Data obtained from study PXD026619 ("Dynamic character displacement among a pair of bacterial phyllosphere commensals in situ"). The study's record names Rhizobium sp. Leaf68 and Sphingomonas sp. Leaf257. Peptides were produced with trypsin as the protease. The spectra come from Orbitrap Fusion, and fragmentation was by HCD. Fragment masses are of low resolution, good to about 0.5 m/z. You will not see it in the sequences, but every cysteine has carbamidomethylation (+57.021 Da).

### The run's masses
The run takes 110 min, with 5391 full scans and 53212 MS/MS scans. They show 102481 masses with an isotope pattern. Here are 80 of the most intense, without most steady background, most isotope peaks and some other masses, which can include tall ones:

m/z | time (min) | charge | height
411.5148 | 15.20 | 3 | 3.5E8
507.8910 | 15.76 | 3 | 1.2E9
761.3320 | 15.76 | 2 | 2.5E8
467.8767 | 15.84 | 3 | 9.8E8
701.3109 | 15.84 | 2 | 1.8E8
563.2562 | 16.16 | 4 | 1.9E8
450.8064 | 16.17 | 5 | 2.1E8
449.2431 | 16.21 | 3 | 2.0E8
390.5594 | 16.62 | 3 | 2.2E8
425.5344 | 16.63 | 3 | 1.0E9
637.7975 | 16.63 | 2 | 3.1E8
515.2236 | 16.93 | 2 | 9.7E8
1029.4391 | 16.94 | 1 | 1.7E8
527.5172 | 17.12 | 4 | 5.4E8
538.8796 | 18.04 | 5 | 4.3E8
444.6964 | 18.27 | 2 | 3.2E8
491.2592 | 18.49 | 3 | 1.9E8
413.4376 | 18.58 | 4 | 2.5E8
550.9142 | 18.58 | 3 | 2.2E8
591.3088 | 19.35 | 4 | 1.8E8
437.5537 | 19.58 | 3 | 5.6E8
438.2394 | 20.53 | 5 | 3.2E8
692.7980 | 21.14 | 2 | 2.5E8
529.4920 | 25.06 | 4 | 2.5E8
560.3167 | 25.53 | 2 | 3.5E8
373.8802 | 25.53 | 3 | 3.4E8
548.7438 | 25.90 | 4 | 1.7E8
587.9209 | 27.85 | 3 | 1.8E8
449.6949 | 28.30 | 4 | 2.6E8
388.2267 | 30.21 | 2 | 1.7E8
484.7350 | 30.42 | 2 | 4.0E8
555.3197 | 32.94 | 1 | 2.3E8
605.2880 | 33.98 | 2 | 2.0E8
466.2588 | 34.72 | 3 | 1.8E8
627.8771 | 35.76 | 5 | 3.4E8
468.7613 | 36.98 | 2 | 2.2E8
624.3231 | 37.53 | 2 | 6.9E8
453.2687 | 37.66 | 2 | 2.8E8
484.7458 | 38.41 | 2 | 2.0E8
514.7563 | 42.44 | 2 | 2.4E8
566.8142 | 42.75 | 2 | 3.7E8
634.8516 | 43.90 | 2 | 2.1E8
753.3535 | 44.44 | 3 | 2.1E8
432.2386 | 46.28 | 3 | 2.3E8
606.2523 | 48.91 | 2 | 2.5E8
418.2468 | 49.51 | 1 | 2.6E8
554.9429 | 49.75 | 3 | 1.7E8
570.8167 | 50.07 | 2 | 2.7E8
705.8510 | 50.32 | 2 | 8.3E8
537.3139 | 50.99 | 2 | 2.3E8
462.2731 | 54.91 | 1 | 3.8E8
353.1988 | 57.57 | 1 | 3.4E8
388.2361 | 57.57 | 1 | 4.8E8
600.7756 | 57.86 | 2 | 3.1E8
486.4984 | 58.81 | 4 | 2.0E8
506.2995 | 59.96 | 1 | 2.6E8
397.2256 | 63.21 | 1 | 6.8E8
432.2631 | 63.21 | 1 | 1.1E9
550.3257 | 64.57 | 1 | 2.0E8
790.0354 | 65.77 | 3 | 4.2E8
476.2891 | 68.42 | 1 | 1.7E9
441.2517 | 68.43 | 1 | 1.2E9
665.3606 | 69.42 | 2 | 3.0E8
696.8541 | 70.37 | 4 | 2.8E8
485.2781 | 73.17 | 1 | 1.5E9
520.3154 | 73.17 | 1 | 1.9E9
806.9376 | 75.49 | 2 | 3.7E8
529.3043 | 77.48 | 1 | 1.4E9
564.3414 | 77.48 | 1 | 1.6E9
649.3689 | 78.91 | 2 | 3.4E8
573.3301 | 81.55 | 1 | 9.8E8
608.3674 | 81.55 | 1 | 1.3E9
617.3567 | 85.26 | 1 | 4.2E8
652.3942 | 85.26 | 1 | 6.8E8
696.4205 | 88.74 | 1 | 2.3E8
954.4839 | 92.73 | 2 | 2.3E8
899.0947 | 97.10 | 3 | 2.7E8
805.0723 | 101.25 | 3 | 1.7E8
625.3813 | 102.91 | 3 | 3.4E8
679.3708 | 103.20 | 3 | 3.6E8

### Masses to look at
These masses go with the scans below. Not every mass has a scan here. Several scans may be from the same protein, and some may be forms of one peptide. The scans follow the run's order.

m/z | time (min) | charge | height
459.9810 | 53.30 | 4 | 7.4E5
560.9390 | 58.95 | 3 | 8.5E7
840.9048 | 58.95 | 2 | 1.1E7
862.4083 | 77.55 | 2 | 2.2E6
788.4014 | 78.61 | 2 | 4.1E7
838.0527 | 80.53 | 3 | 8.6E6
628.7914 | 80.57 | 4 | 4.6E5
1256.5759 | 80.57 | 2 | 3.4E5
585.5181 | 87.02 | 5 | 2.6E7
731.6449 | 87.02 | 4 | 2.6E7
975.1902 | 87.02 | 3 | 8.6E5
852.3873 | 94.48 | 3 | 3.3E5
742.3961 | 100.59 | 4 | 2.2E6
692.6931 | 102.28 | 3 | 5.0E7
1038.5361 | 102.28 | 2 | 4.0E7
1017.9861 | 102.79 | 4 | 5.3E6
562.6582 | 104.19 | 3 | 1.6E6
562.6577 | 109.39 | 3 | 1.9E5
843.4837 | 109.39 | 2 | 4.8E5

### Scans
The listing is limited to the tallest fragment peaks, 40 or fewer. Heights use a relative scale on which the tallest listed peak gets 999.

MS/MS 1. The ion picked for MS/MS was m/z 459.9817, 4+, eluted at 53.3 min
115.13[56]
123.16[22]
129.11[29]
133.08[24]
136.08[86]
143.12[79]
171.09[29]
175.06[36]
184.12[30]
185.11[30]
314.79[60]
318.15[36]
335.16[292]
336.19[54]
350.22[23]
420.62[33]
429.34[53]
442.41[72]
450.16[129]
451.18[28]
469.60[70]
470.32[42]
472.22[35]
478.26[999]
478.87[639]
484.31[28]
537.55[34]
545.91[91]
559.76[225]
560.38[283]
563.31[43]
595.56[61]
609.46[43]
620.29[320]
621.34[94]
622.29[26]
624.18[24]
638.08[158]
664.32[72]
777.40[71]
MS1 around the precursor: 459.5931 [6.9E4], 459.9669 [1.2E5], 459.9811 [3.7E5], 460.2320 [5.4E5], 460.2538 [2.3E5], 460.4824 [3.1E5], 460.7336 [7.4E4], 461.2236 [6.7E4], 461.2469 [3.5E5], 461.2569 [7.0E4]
What it could be:
1. READRVIDYVGLDCR 0.99
Fragment annotation: 175.06 y1; 335.16 y2; 450.16 y3; 563.31 y4; 620.29 y5; 472.22 b4; 314.79 b5^2; 478.26 b8^2; 559.76 b9^2; 609.46 b10^2; 638.08 b11^2; 318.15 y2-17; 129.11 a1; 136.08 immonium Y; 451.18 y3 iso1; 621.34 y5 iso1

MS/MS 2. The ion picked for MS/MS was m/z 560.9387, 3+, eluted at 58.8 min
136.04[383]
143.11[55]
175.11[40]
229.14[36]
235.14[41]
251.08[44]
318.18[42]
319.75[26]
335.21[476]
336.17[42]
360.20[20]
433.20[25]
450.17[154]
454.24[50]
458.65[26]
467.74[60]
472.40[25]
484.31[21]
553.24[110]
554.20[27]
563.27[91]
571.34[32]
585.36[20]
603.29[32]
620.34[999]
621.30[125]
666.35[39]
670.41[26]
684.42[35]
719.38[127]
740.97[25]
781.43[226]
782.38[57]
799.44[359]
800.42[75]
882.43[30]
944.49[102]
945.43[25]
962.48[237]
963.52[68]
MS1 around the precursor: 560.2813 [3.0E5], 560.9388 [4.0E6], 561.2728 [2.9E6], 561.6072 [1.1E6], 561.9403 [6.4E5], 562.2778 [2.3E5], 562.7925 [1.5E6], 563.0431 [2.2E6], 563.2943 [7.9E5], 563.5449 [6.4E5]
Compared with scan 1, this peptide measures about 156.10 Da lighter. Shared peaks include that scan's y1, y2, y3, y4 and y5.
What it could be:
1. EADRVIDYVGLDCR 0.99
Fragment annotation: 175.11 y1; 335.21 y2; 450.17 y3; 563.27 y4; 620.34 y5; 719.38 y6; 360.20 y6^2; 882.43 y7; 740.97 y12^2; 571.34 b5; 684.42 b6; 799.44 b7; 962.48 b8; 318.18 y2-17; 603.29 y5-17; 454.24 b4-18; 553.24 b5-18; 666.35 b6-18; 781.43 b7-18; 944.49 b8-18; 136.04 immonium Y; 621.30 y5 iso1; 800.42 b7 iso1; 963.52 b8 iso1

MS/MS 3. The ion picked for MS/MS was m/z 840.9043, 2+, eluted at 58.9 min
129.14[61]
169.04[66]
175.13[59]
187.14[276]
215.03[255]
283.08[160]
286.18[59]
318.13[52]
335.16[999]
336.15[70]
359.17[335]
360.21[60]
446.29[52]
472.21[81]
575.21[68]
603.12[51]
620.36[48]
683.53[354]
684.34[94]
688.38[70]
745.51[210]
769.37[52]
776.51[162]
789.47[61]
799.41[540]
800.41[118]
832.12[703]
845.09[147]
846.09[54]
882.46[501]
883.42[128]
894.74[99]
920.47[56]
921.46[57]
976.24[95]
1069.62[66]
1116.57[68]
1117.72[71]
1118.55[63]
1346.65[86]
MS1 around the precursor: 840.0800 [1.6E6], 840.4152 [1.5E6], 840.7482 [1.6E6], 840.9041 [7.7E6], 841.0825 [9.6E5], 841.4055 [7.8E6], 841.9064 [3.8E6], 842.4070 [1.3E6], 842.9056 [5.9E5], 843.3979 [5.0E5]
The same neutral mass as scan 2, at another charge and at about the same time. Recurring here: scan 2's b6, b7, y1, y2, y5 and y7.
What it could be:
1. EADRVIDYVGLDCR 0.99
Fragment annotation: 175.13 y1; 335.16 y2; 620.36 y5; 882.46 y7; 683.53 y11^2; 776.51 y13^2; 472.21 b4; 684.34 b6; 799.41 b7; 1118.55 b10; 1346.65 b12; 318.13 y2-17; 832.12 precursor-18^2; 800.41 b7 iso1; 883.42 y7 iso1

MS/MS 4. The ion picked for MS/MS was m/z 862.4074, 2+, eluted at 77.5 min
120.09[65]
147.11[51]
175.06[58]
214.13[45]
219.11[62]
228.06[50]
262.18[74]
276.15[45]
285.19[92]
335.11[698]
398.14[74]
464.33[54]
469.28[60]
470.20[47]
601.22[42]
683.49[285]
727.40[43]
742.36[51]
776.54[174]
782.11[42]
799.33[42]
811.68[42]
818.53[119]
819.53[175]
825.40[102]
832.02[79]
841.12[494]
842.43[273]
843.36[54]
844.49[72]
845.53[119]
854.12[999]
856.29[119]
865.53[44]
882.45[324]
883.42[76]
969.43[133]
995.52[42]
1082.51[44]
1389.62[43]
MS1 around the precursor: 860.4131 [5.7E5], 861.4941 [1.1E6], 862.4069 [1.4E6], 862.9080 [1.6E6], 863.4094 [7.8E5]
What it could be:
1. (+43.01)-EADRVIDYVGLDCR 0.35
Fragment annotation: 175.06 y1; 335.11 y2; 882.45 y7; 683.49 y11^2; 776.54 y13^2; 727.40 b6; 842.43 b7; 1389.62 b12; 865.53 y7-17; 825.40 b7-17; 843.36 b7 iso1; 883.42 y7 iso1

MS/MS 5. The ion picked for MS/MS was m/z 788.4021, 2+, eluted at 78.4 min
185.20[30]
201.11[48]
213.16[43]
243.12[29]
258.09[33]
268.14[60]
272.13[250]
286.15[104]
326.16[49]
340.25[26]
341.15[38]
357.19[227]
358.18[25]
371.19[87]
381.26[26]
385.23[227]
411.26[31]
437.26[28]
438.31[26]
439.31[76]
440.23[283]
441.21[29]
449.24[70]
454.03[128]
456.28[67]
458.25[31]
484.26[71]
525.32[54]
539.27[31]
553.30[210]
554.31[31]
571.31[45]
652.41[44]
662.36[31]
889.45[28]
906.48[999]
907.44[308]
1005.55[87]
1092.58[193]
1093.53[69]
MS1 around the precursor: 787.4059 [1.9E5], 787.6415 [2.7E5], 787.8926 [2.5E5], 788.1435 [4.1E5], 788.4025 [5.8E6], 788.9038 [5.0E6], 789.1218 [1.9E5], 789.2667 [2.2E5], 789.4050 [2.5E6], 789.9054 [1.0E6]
What it could be:
1. VGDIVSVPFNVGCGR 0.99
Fragment annotation: 449.24 y4; 662.36 y6; 906.48 y8; 454.03 y8^2; 1005.55 y9; 1092.58 y10; 272.13 b3; 385.23 b4; 484.26 b5; 571.31 b6; 889.45 y8-17; 553.30 b6-18; 652.41 b7-18; 357.19 a4; 456.28 a5; 907.44 y8 iso1; 1093.53 y10 iso1

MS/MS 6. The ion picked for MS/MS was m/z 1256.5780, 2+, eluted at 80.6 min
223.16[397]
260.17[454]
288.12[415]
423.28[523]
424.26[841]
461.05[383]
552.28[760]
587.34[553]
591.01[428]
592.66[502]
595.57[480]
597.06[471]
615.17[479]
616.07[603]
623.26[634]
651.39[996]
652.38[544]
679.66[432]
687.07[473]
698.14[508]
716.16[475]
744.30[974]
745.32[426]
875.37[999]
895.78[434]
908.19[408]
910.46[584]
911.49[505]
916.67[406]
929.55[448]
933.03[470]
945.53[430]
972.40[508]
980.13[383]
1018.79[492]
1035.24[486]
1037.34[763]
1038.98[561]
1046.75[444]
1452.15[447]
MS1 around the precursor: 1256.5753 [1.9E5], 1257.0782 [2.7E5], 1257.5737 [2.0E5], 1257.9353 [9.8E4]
What it could be:
1. GMTMGHEMTGEVIEVGSDVEYIK 0.90
Fragment annotation: 260.17 y2; 423.28 y3; 552.28 y4; 651.39 y5; 910.46 y8; 1046.75 y19^2; 615.17 b6; 744.30 b7; 875.37 b8; 652.38 y5 iso1; 745.32 b7 iso1

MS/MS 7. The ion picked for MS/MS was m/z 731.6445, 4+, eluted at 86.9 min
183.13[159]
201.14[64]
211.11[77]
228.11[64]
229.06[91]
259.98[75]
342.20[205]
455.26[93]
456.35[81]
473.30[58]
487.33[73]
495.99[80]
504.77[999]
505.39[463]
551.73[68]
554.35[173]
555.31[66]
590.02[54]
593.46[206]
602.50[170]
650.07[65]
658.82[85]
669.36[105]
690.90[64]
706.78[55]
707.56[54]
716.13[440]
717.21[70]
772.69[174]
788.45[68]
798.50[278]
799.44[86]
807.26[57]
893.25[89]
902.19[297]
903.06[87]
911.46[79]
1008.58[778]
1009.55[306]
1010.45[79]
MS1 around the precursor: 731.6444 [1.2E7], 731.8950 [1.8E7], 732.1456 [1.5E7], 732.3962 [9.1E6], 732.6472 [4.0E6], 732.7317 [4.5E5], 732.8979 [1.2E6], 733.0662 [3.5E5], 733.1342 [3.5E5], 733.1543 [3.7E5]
What it could be:
1. LDLLKPHGVETINLSDGIPIEDHLER 0.99
Fragment annotation: 554.35 y4; 669.36 y5; 798.50 y6; 1008.58 y8; 504.77 y8^2; 590.02 y10^2; 690.90 y12^2; 229.06 b2; 342.20 b3; 455.26 b4; 487.33 b9^2; 602.50 b11^2; 658.82 b12^2; 716.13 b13^2; 772.69 b14^2; 902.19 b17^2; 211.11 b2-18; 593.46 b11-18^2; 201.14 a2; 893.25 b17-18^2 or y24-18^3; 555.31 y4 iso1; 799.44 y6 iso1; 1009.55 y8 iso1

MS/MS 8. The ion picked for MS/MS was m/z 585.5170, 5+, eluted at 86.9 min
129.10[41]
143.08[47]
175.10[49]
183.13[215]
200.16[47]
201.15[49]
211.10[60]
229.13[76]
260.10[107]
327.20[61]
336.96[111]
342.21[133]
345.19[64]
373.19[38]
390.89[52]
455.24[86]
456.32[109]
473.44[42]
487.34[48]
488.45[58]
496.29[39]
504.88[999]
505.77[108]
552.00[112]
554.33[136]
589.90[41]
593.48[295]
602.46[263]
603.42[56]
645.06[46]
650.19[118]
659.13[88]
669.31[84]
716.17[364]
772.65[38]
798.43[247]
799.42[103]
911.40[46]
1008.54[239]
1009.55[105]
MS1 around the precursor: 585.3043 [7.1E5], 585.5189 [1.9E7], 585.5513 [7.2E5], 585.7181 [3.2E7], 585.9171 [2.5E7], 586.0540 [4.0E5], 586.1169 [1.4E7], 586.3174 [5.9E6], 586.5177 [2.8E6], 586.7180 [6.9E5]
The same neutral mass as scan 7, in a different charge state and at about the same time. Recurring here: scan 7's b13^2, b14^2, y4, y5, y6, y8, y8^2 and y10^2.
What it could be:
1. LDLLKPHGVETINLSDGIPIEDHLER 0.99
Fragment annotation: 175.10 y1; 554.33 y4; 669.31 y5; 798.43 y6; 456.32 y7^2; 1008.54 y8; 504.88 y8^2; 589.90 y10^2; 229.13 b2; 342.21 b3; 455.24 b4; 487.34 b9^2; 552.00 b10^2; 602.46 b11^2; 659.13 b12^2; 716.17 b13^2; 772.65 b14^2; 211.10 b2-18; 593.48 b11-18^2; 201.15 a2; 799.42 y6 iso1; 1009.55 y8 iso1

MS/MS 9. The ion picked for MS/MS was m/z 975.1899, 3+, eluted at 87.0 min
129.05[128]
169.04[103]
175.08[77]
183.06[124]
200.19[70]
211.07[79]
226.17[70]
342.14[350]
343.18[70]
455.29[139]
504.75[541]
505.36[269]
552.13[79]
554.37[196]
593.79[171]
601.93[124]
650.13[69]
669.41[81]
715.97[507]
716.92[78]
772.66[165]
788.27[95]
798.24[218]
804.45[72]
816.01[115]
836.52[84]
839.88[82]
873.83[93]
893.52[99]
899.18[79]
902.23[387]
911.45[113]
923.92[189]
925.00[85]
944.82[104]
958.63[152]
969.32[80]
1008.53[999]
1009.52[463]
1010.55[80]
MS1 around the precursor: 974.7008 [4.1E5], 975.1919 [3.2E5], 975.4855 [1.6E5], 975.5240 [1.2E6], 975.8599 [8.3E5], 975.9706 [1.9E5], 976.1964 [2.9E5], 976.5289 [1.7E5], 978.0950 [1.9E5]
Same neutral mass as scan 8, in a different charge state and at about the same time. Recurring here: that scan's b13^2, b14^2, y1, y4, y5, y6, y8 and y8^2.
What it could be:
1. LDLLKPHGVETINLSDGIPIEDHLER 0.99
Fragment annotation: 175.08 y1; 554.37 y4; 669.41 y5; 798.24 y6; 911.45 y7; 1008.53 y8; 504.75 y8^2; 804.45 y14^2; 899.18 y24^3; 342.14 b3; 455.29 b4; 715.97 b13^2; 772.66 b14^2; 816.01 b15^2; 902.23 b17^2; 958.63 b18^2; 836.52 b23^3; 211.07 b2-18; 601.93 b17^3 or y16-18^3; 969.32 precursor-18^3; 1009.52 y8 iso1

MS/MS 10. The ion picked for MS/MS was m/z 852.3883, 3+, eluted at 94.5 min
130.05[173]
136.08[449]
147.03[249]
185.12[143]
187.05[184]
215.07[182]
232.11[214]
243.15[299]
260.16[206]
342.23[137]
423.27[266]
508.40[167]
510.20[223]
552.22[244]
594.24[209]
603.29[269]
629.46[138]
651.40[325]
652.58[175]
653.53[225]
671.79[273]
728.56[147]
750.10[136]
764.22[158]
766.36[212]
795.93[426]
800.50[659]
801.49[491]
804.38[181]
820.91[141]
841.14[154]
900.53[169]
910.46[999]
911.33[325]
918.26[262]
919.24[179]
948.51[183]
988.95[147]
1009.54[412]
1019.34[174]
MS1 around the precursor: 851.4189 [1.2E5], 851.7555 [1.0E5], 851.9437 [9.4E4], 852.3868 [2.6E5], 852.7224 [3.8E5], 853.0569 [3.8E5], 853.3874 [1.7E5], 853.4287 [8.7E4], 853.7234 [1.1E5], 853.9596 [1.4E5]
Relative to scan 6, the neutral mass is about 43.00 Da heavier. Shared peaks include scan 6's y2, y3, y4, y5 and y8. Moved by the same mass: scan 6's b8 to 918.26.
What it could be:
1. (+43.01)-GMTMGHEMTGEVIEVGSDVEYIK 0.70
Fragment annotation: 147.03 y1; 260.16 y2; 423.27 y3; 552.22 y4; 651.40 y5; 766.36 y6; 910.46 y8; 1009.54 y9; 232.11 b2; 918.26 b8; 1019.34 b9; 510.20 b9^2; 603.29 b11^2; 130.05 y1-17; 243.15 y2-17; 594.24 b11-18^2; 136.08 immonium Y; 652.58 y5 iso1; 911.33 y8 iso1; 919.24 b8 iso1

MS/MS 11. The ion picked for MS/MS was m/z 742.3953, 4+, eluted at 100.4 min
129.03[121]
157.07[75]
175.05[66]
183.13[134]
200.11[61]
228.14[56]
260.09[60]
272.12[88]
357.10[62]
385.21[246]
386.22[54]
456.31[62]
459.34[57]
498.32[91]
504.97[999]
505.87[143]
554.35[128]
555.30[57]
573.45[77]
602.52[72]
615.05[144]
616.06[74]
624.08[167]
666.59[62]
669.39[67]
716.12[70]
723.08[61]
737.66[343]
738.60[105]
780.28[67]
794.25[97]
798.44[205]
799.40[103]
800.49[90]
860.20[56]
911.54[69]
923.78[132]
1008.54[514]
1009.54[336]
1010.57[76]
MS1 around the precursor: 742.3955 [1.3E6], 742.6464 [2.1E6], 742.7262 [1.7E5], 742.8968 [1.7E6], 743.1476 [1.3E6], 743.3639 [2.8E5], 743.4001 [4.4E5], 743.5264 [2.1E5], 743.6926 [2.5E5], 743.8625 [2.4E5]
Compared with scan 7, the neutral mass is about 43.00 Da heavier. The peaks in common include scan 7's y4, y5, y6, y8 and y8^2. Moved by the same mass, divided by the ion's charge: scan 7's b2 to 272.12, b3 to 385.21, b4 to 498.32, b11^2 to 624.08, b13^2 to 737.66.
What it could be:
1. (+43.01)-LDLLKPHGVETINLSDGIPIEDHLER 0.90
Fragment annotation: 175.05 y1; 554.35 y4; 669.39 y5; 798.44 y6; 456.31 y7^2; 1008.54 y8; 504.97 y8^2; 272.12 b2; 385.21 b3; 498.32 b4; 459.34 b8^2; 573.45 b10^2; 624.08 b11^2; 737.66 b13^2; 794.25 b14^2; 923.78 b17^2; 615.05 b11-18^2; 129.03 a1; 386.22 b3 iso1; 555.30 y4 iso1; 799.40 y6 iso1; 1009.54 y8 iso1

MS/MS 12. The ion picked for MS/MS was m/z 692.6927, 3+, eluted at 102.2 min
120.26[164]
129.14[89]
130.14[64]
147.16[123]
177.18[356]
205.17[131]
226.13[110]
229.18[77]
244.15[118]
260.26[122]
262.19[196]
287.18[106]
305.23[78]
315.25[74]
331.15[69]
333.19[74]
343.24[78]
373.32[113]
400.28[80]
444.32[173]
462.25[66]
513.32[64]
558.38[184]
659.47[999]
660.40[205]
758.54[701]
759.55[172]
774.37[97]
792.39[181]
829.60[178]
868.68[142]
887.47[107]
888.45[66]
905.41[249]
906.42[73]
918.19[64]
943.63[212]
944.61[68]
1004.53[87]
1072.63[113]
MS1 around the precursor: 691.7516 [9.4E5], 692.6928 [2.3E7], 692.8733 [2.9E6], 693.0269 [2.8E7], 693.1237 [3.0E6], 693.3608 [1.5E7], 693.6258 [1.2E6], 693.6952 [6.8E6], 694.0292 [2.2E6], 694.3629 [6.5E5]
What it could be:
1. GFGAESDQIVENAVTNALLK 0.99
Fragment annotation: 147.16 y1; 260.26 y2; 373.32 y3; 444.32 y4; 558.38 y5; 659.47 y6; 758.54 y7; 829.60 y8; 943.63 y9; 1072.63 y10; 205.17 b2; 262.19 b3; 333.19 b4; 462.25 b5; 792.39 b8; 905.41 b9; 1004.53 b10; 129.14 y1-18; 244.15 b3-18; 315.25 b4-18; 774.37 b8-18; 887.47 b9-18; 177.18 a2; 305.23 a4; 120.26 immonium F; 660.40 y6 iso1; 759.55 y7 iso1; 906.42 b9 iso1; 944.61 y9 iso1

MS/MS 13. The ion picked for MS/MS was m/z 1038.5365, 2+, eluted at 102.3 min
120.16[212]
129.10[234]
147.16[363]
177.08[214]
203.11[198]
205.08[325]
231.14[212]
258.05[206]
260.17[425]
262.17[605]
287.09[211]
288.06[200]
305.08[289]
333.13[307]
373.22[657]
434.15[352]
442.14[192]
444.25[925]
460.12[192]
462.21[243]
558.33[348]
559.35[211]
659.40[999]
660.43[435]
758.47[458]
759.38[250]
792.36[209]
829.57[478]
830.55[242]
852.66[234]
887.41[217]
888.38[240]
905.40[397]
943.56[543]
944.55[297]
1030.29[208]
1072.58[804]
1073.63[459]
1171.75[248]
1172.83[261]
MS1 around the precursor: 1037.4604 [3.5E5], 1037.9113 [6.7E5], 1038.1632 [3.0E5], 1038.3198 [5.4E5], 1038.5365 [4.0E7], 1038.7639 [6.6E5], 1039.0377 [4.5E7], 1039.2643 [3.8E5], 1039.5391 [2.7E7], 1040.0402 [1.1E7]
Same neutral mass as scan 12, at another charge and at about the same time. The peaks in common include scan 12's y3, y4, y5, y6, y7, y8, y9 and y10.
What it could be:
1. GFGAESDQIVENAVTNALLK 0.99
Fragment annotation: 147.16 y1; 260.17 y2; 373.22 y3; 444.25 y4; 558.33 y5; 659.40 y6; 758.47 y7; 829.57 y8; 943.56 y9; 1072.58 y10; 1171.75 y11; 205.08 b2; 262.17 b3; 333.13 b4; 462.21 b5; 792.36 b8; 905.40 b9; 129.10 y1-18; 887.41 b9-18; 888.38 b9-17; 177.08 a2; 305.08 a4; 434.15 a5; 1030.29 precursor-17^2; 120.16 immonium F; 660.43 y6 iso1; 759.38 y7 iso1; 830.55 y8 iso1; 944.55 y9 iso1; 1073.63 y10 iso1

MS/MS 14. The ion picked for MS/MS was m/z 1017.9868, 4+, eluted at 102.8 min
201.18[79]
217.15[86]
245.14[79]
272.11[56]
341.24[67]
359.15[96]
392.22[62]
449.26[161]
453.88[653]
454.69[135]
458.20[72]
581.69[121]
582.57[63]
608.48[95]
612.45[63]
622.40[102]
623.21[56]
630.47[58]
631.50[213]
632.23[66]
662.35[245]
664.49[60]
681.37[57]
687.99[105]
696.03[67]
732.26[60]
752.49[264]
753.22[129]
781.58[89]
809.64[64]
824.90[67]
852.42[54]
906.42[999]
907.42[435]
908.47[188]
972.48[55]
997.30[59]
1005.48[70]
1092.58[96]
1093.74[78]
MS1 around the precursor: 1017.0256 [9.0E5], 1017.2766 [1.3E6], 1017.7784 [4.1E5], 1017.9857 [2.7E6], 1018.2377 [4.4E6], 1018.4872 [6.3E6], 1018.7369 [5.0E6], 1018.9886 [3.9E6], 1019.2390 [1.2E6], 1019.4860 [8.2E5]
Compared with scan 5, the neutral mass is about 2493.13 Da heavier. The peaks in common include scan 5's y4, y6, y8, y8^2 and y10.
What it could be:
1. GMTMGHEMTGEVIEVGSDVEYIKVGDIVSVPFNVGCGR 0.90
Fragment annotation: 392.22 y3; 449.26 y4; 662.35 y6; 906.42 y8; 453.88 y8^2; 1092.58 y10; 852.42 y16^2; 581.69 b11^2; 631.50 b12^2; 687.99 b13^2; 752.49 b14^2; 272.11 b3-18; 622.40 b12-18^2; 907.42 y8 iso1; 1093.74 y10 iso1

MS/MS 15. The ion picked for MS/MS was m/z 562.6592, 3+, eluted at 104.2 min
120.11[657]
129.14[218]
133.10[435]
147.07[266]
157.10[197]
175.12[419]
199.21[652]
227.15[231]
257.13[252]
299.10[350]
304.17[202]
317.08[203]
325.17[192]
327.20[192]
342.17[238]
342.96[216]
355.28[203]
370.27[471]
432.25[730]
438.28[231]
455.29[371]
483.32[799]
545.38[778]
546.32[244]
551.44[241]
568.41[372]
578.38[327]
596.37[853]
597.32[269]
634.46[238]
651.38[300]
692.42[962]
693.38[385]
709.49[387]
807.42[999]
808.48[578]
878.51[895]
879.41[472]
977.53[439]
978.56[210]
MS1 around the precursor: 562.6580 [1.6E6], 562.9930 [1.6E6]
What it could be:
1. LLGAGAIIVADFIQER 0.99
Fragment annotation: 175.12 y1; 304.17 y2; 432.25 y3; 545.38 y4; 692.42 y5; 807.42 y6; 878.51 y7; 977.53 y8; 227.15 b2; 355.28 b4; 483.32 b6; 596.37 b7; 709.49 b8; 157.10 y1-18; 578.38 b7-18; 199.21 a2; 327.20 a4; 120.11 immonium F; 546.32 y4 iso1; 597.32 b7 iso1; 693.38 y5 iso1; 808.48 y6 iso1; 879.41 y7 iso1; 978.56 y8 iso1

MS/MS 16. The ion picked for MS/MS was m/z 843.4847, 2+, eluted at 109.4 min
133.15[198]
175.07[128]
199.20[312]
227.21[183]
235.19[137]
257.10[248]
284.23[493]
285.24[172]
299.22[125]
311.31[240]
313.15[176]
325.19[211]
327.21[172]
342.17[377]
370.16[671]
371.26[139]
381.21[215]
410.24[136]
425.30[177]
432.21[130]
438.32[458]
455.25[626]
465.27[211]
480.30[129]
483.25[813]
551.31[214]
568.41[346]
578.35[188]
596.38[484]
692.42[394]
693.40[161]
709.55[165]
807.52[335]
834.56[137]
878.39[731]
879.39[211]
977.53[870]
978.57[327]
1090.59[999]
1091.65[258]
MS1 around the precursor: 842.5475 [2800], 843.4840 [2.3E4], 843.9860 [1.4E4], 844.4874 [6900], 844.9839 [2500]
Same neutral mass as scan 15, at another charge, but 5 min later. The peaks in common include that scan's b7, b8, y1, y3, y5, y6, y7 and y8.
What it could be:
1. LLGAGAIIVADFIQER 0.99
Fragment annotation: 175.07 y1; 432.21 y3; 692.42 y5; 807.52 y6; 878.39 y7; 977.53 y8; 1090.59 y9; 227.21 b2; 284.23 b3; 483.25 b6; 596.38 b7; 709.55 b8; 480.30 y8-18^2; 465.27 b6-18; 578.35 b7-18; 199.20 a2; 327.21 a4; 568.41 a7; 834.56 precursor-18^2; 693.40 y5 iso1; 879.39 y7 iso1; 978.57 y8 iso1; 1091.65 y9 iso1

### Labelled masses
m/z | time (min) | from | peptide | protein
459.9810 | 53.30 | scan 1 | READRVIDYVGLDCR | Glutathione-independent formaldehyde dehydrogenase (A0A7Y7USL1)
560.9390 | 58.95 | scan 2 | EADRVIDYVGLDCR | Glutathione-independent formaldehyde dehydrogenase (A0A7Y7USL1)
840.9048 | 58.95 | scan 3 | EADRVIDYVGLDCR | Glutathione-independent formaldehyde dehydrogenase (A0A7Y7USL1)
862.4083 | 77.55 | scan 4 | (+43.01)-EADRVIDYVGLDCR (only a guess) | Glutathione-independent formaldehyde dehydrogenase (A0A7Y7USL1), if the peptide is right
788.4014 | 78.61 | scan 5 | VGDIVSVPFNVGCGR | Glutathione-independent formaldehyde dehydrogenase (A0A7Y7USL1)
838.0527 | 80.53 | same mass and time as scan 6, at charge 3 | GMTMGHEMTGEVIEVGSDVEYIK | Glutathione-independent formaldehyde dehydrogenase (A0A7Y7USL1)
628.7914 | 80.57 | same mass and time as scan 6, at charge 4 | GMTMGHEMTGEVIEVGSDVEYIK | Glutathione-independent formaldehyde dehydrogenase (A0A7Y7USL1)
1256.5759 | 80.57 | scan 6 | GMTMGHEMTGEVIEVGSDVEYIK | Glutathione-independent formaldehyde dehydrogenase (A0A7Y7USL1)
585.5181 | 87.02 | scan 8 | LDLLKPHGVETINLSDGIPIEDHLER | Glutathione-independent formaldehyde dehydrogenase (A0A7Y7USL1)
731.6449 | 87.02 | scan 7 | LDLLKPHGVETINLSDGIPIEDHLER | Glutathione-independent formaldehyde dehydrogenase (A0A7Y7USL1)
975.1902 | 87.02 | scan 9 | LDLLKPHGVETINLSDGIPIEDHLER | Glutathione-independent formaldehyde dehydrogenase (A0A7Y7USL1)
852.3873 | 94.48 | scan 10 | (+43.01)-GMTMGHEMTGEVIEVGSDVEYIK (uncertain) | Glutathione-independent formaldehyde dehydrogenase (A0A7Y7USL1), if the peptide is right
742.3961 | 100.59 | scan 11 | (+43.01)-LDLLKPHGVETINLSDGIPIEDHLER | Glutathione-independent formaldehyde dehydrogenase (A0A7Y7USL1)
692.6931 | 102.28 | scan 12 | GFGAESDQIVENAVTNALLK | Glutathione-independent formaldehyde dehydrogenase (A0A7Y7USL1)
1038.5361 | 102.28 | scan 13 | GFGAESDQIVENAVTNALLK | Glutathione-independent formaldehyde dehydrogenase (A0A7Y7USL1)
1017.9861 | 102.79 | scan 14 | GMTMGHEMTGEVIEVGSDVEYIKVGDIVSVPFNVGCGR | Glutathione-independent formaldehyde dehydrogenase (A0A7Y7USL1)
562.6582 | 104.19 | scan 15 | LLGAGAIIVADFIQER | Glutathione-independent formaldehyde dehydrogenase (A0A7Y7USL1)
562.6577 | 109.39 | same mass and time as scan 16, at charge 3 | LLGAGAIIVADFIQER | Glutathione-independent formaldehyde dehydrogenase (A0A7Y7USL1)
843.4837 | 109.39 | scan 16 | LLGAGAIIVADFIQER | Glutathione-independent formaldehyde dehydrogenase (A0A7Y7USL1)

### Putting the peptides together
- Scans 1, 2, 3, 5, 6, 7, 8, 9, 11, 12, 13, 14, 15 and 16: 8 peptides of Glutathione-independent formaldehyde dehydrogenase (HLV41_18970, A0A7Y7USL1, Sphingomonas sanguinis). These scans cover residues 65-102, 215-256 and 261-295 of its 404 residues. Scans 4 and 10 may belong here too.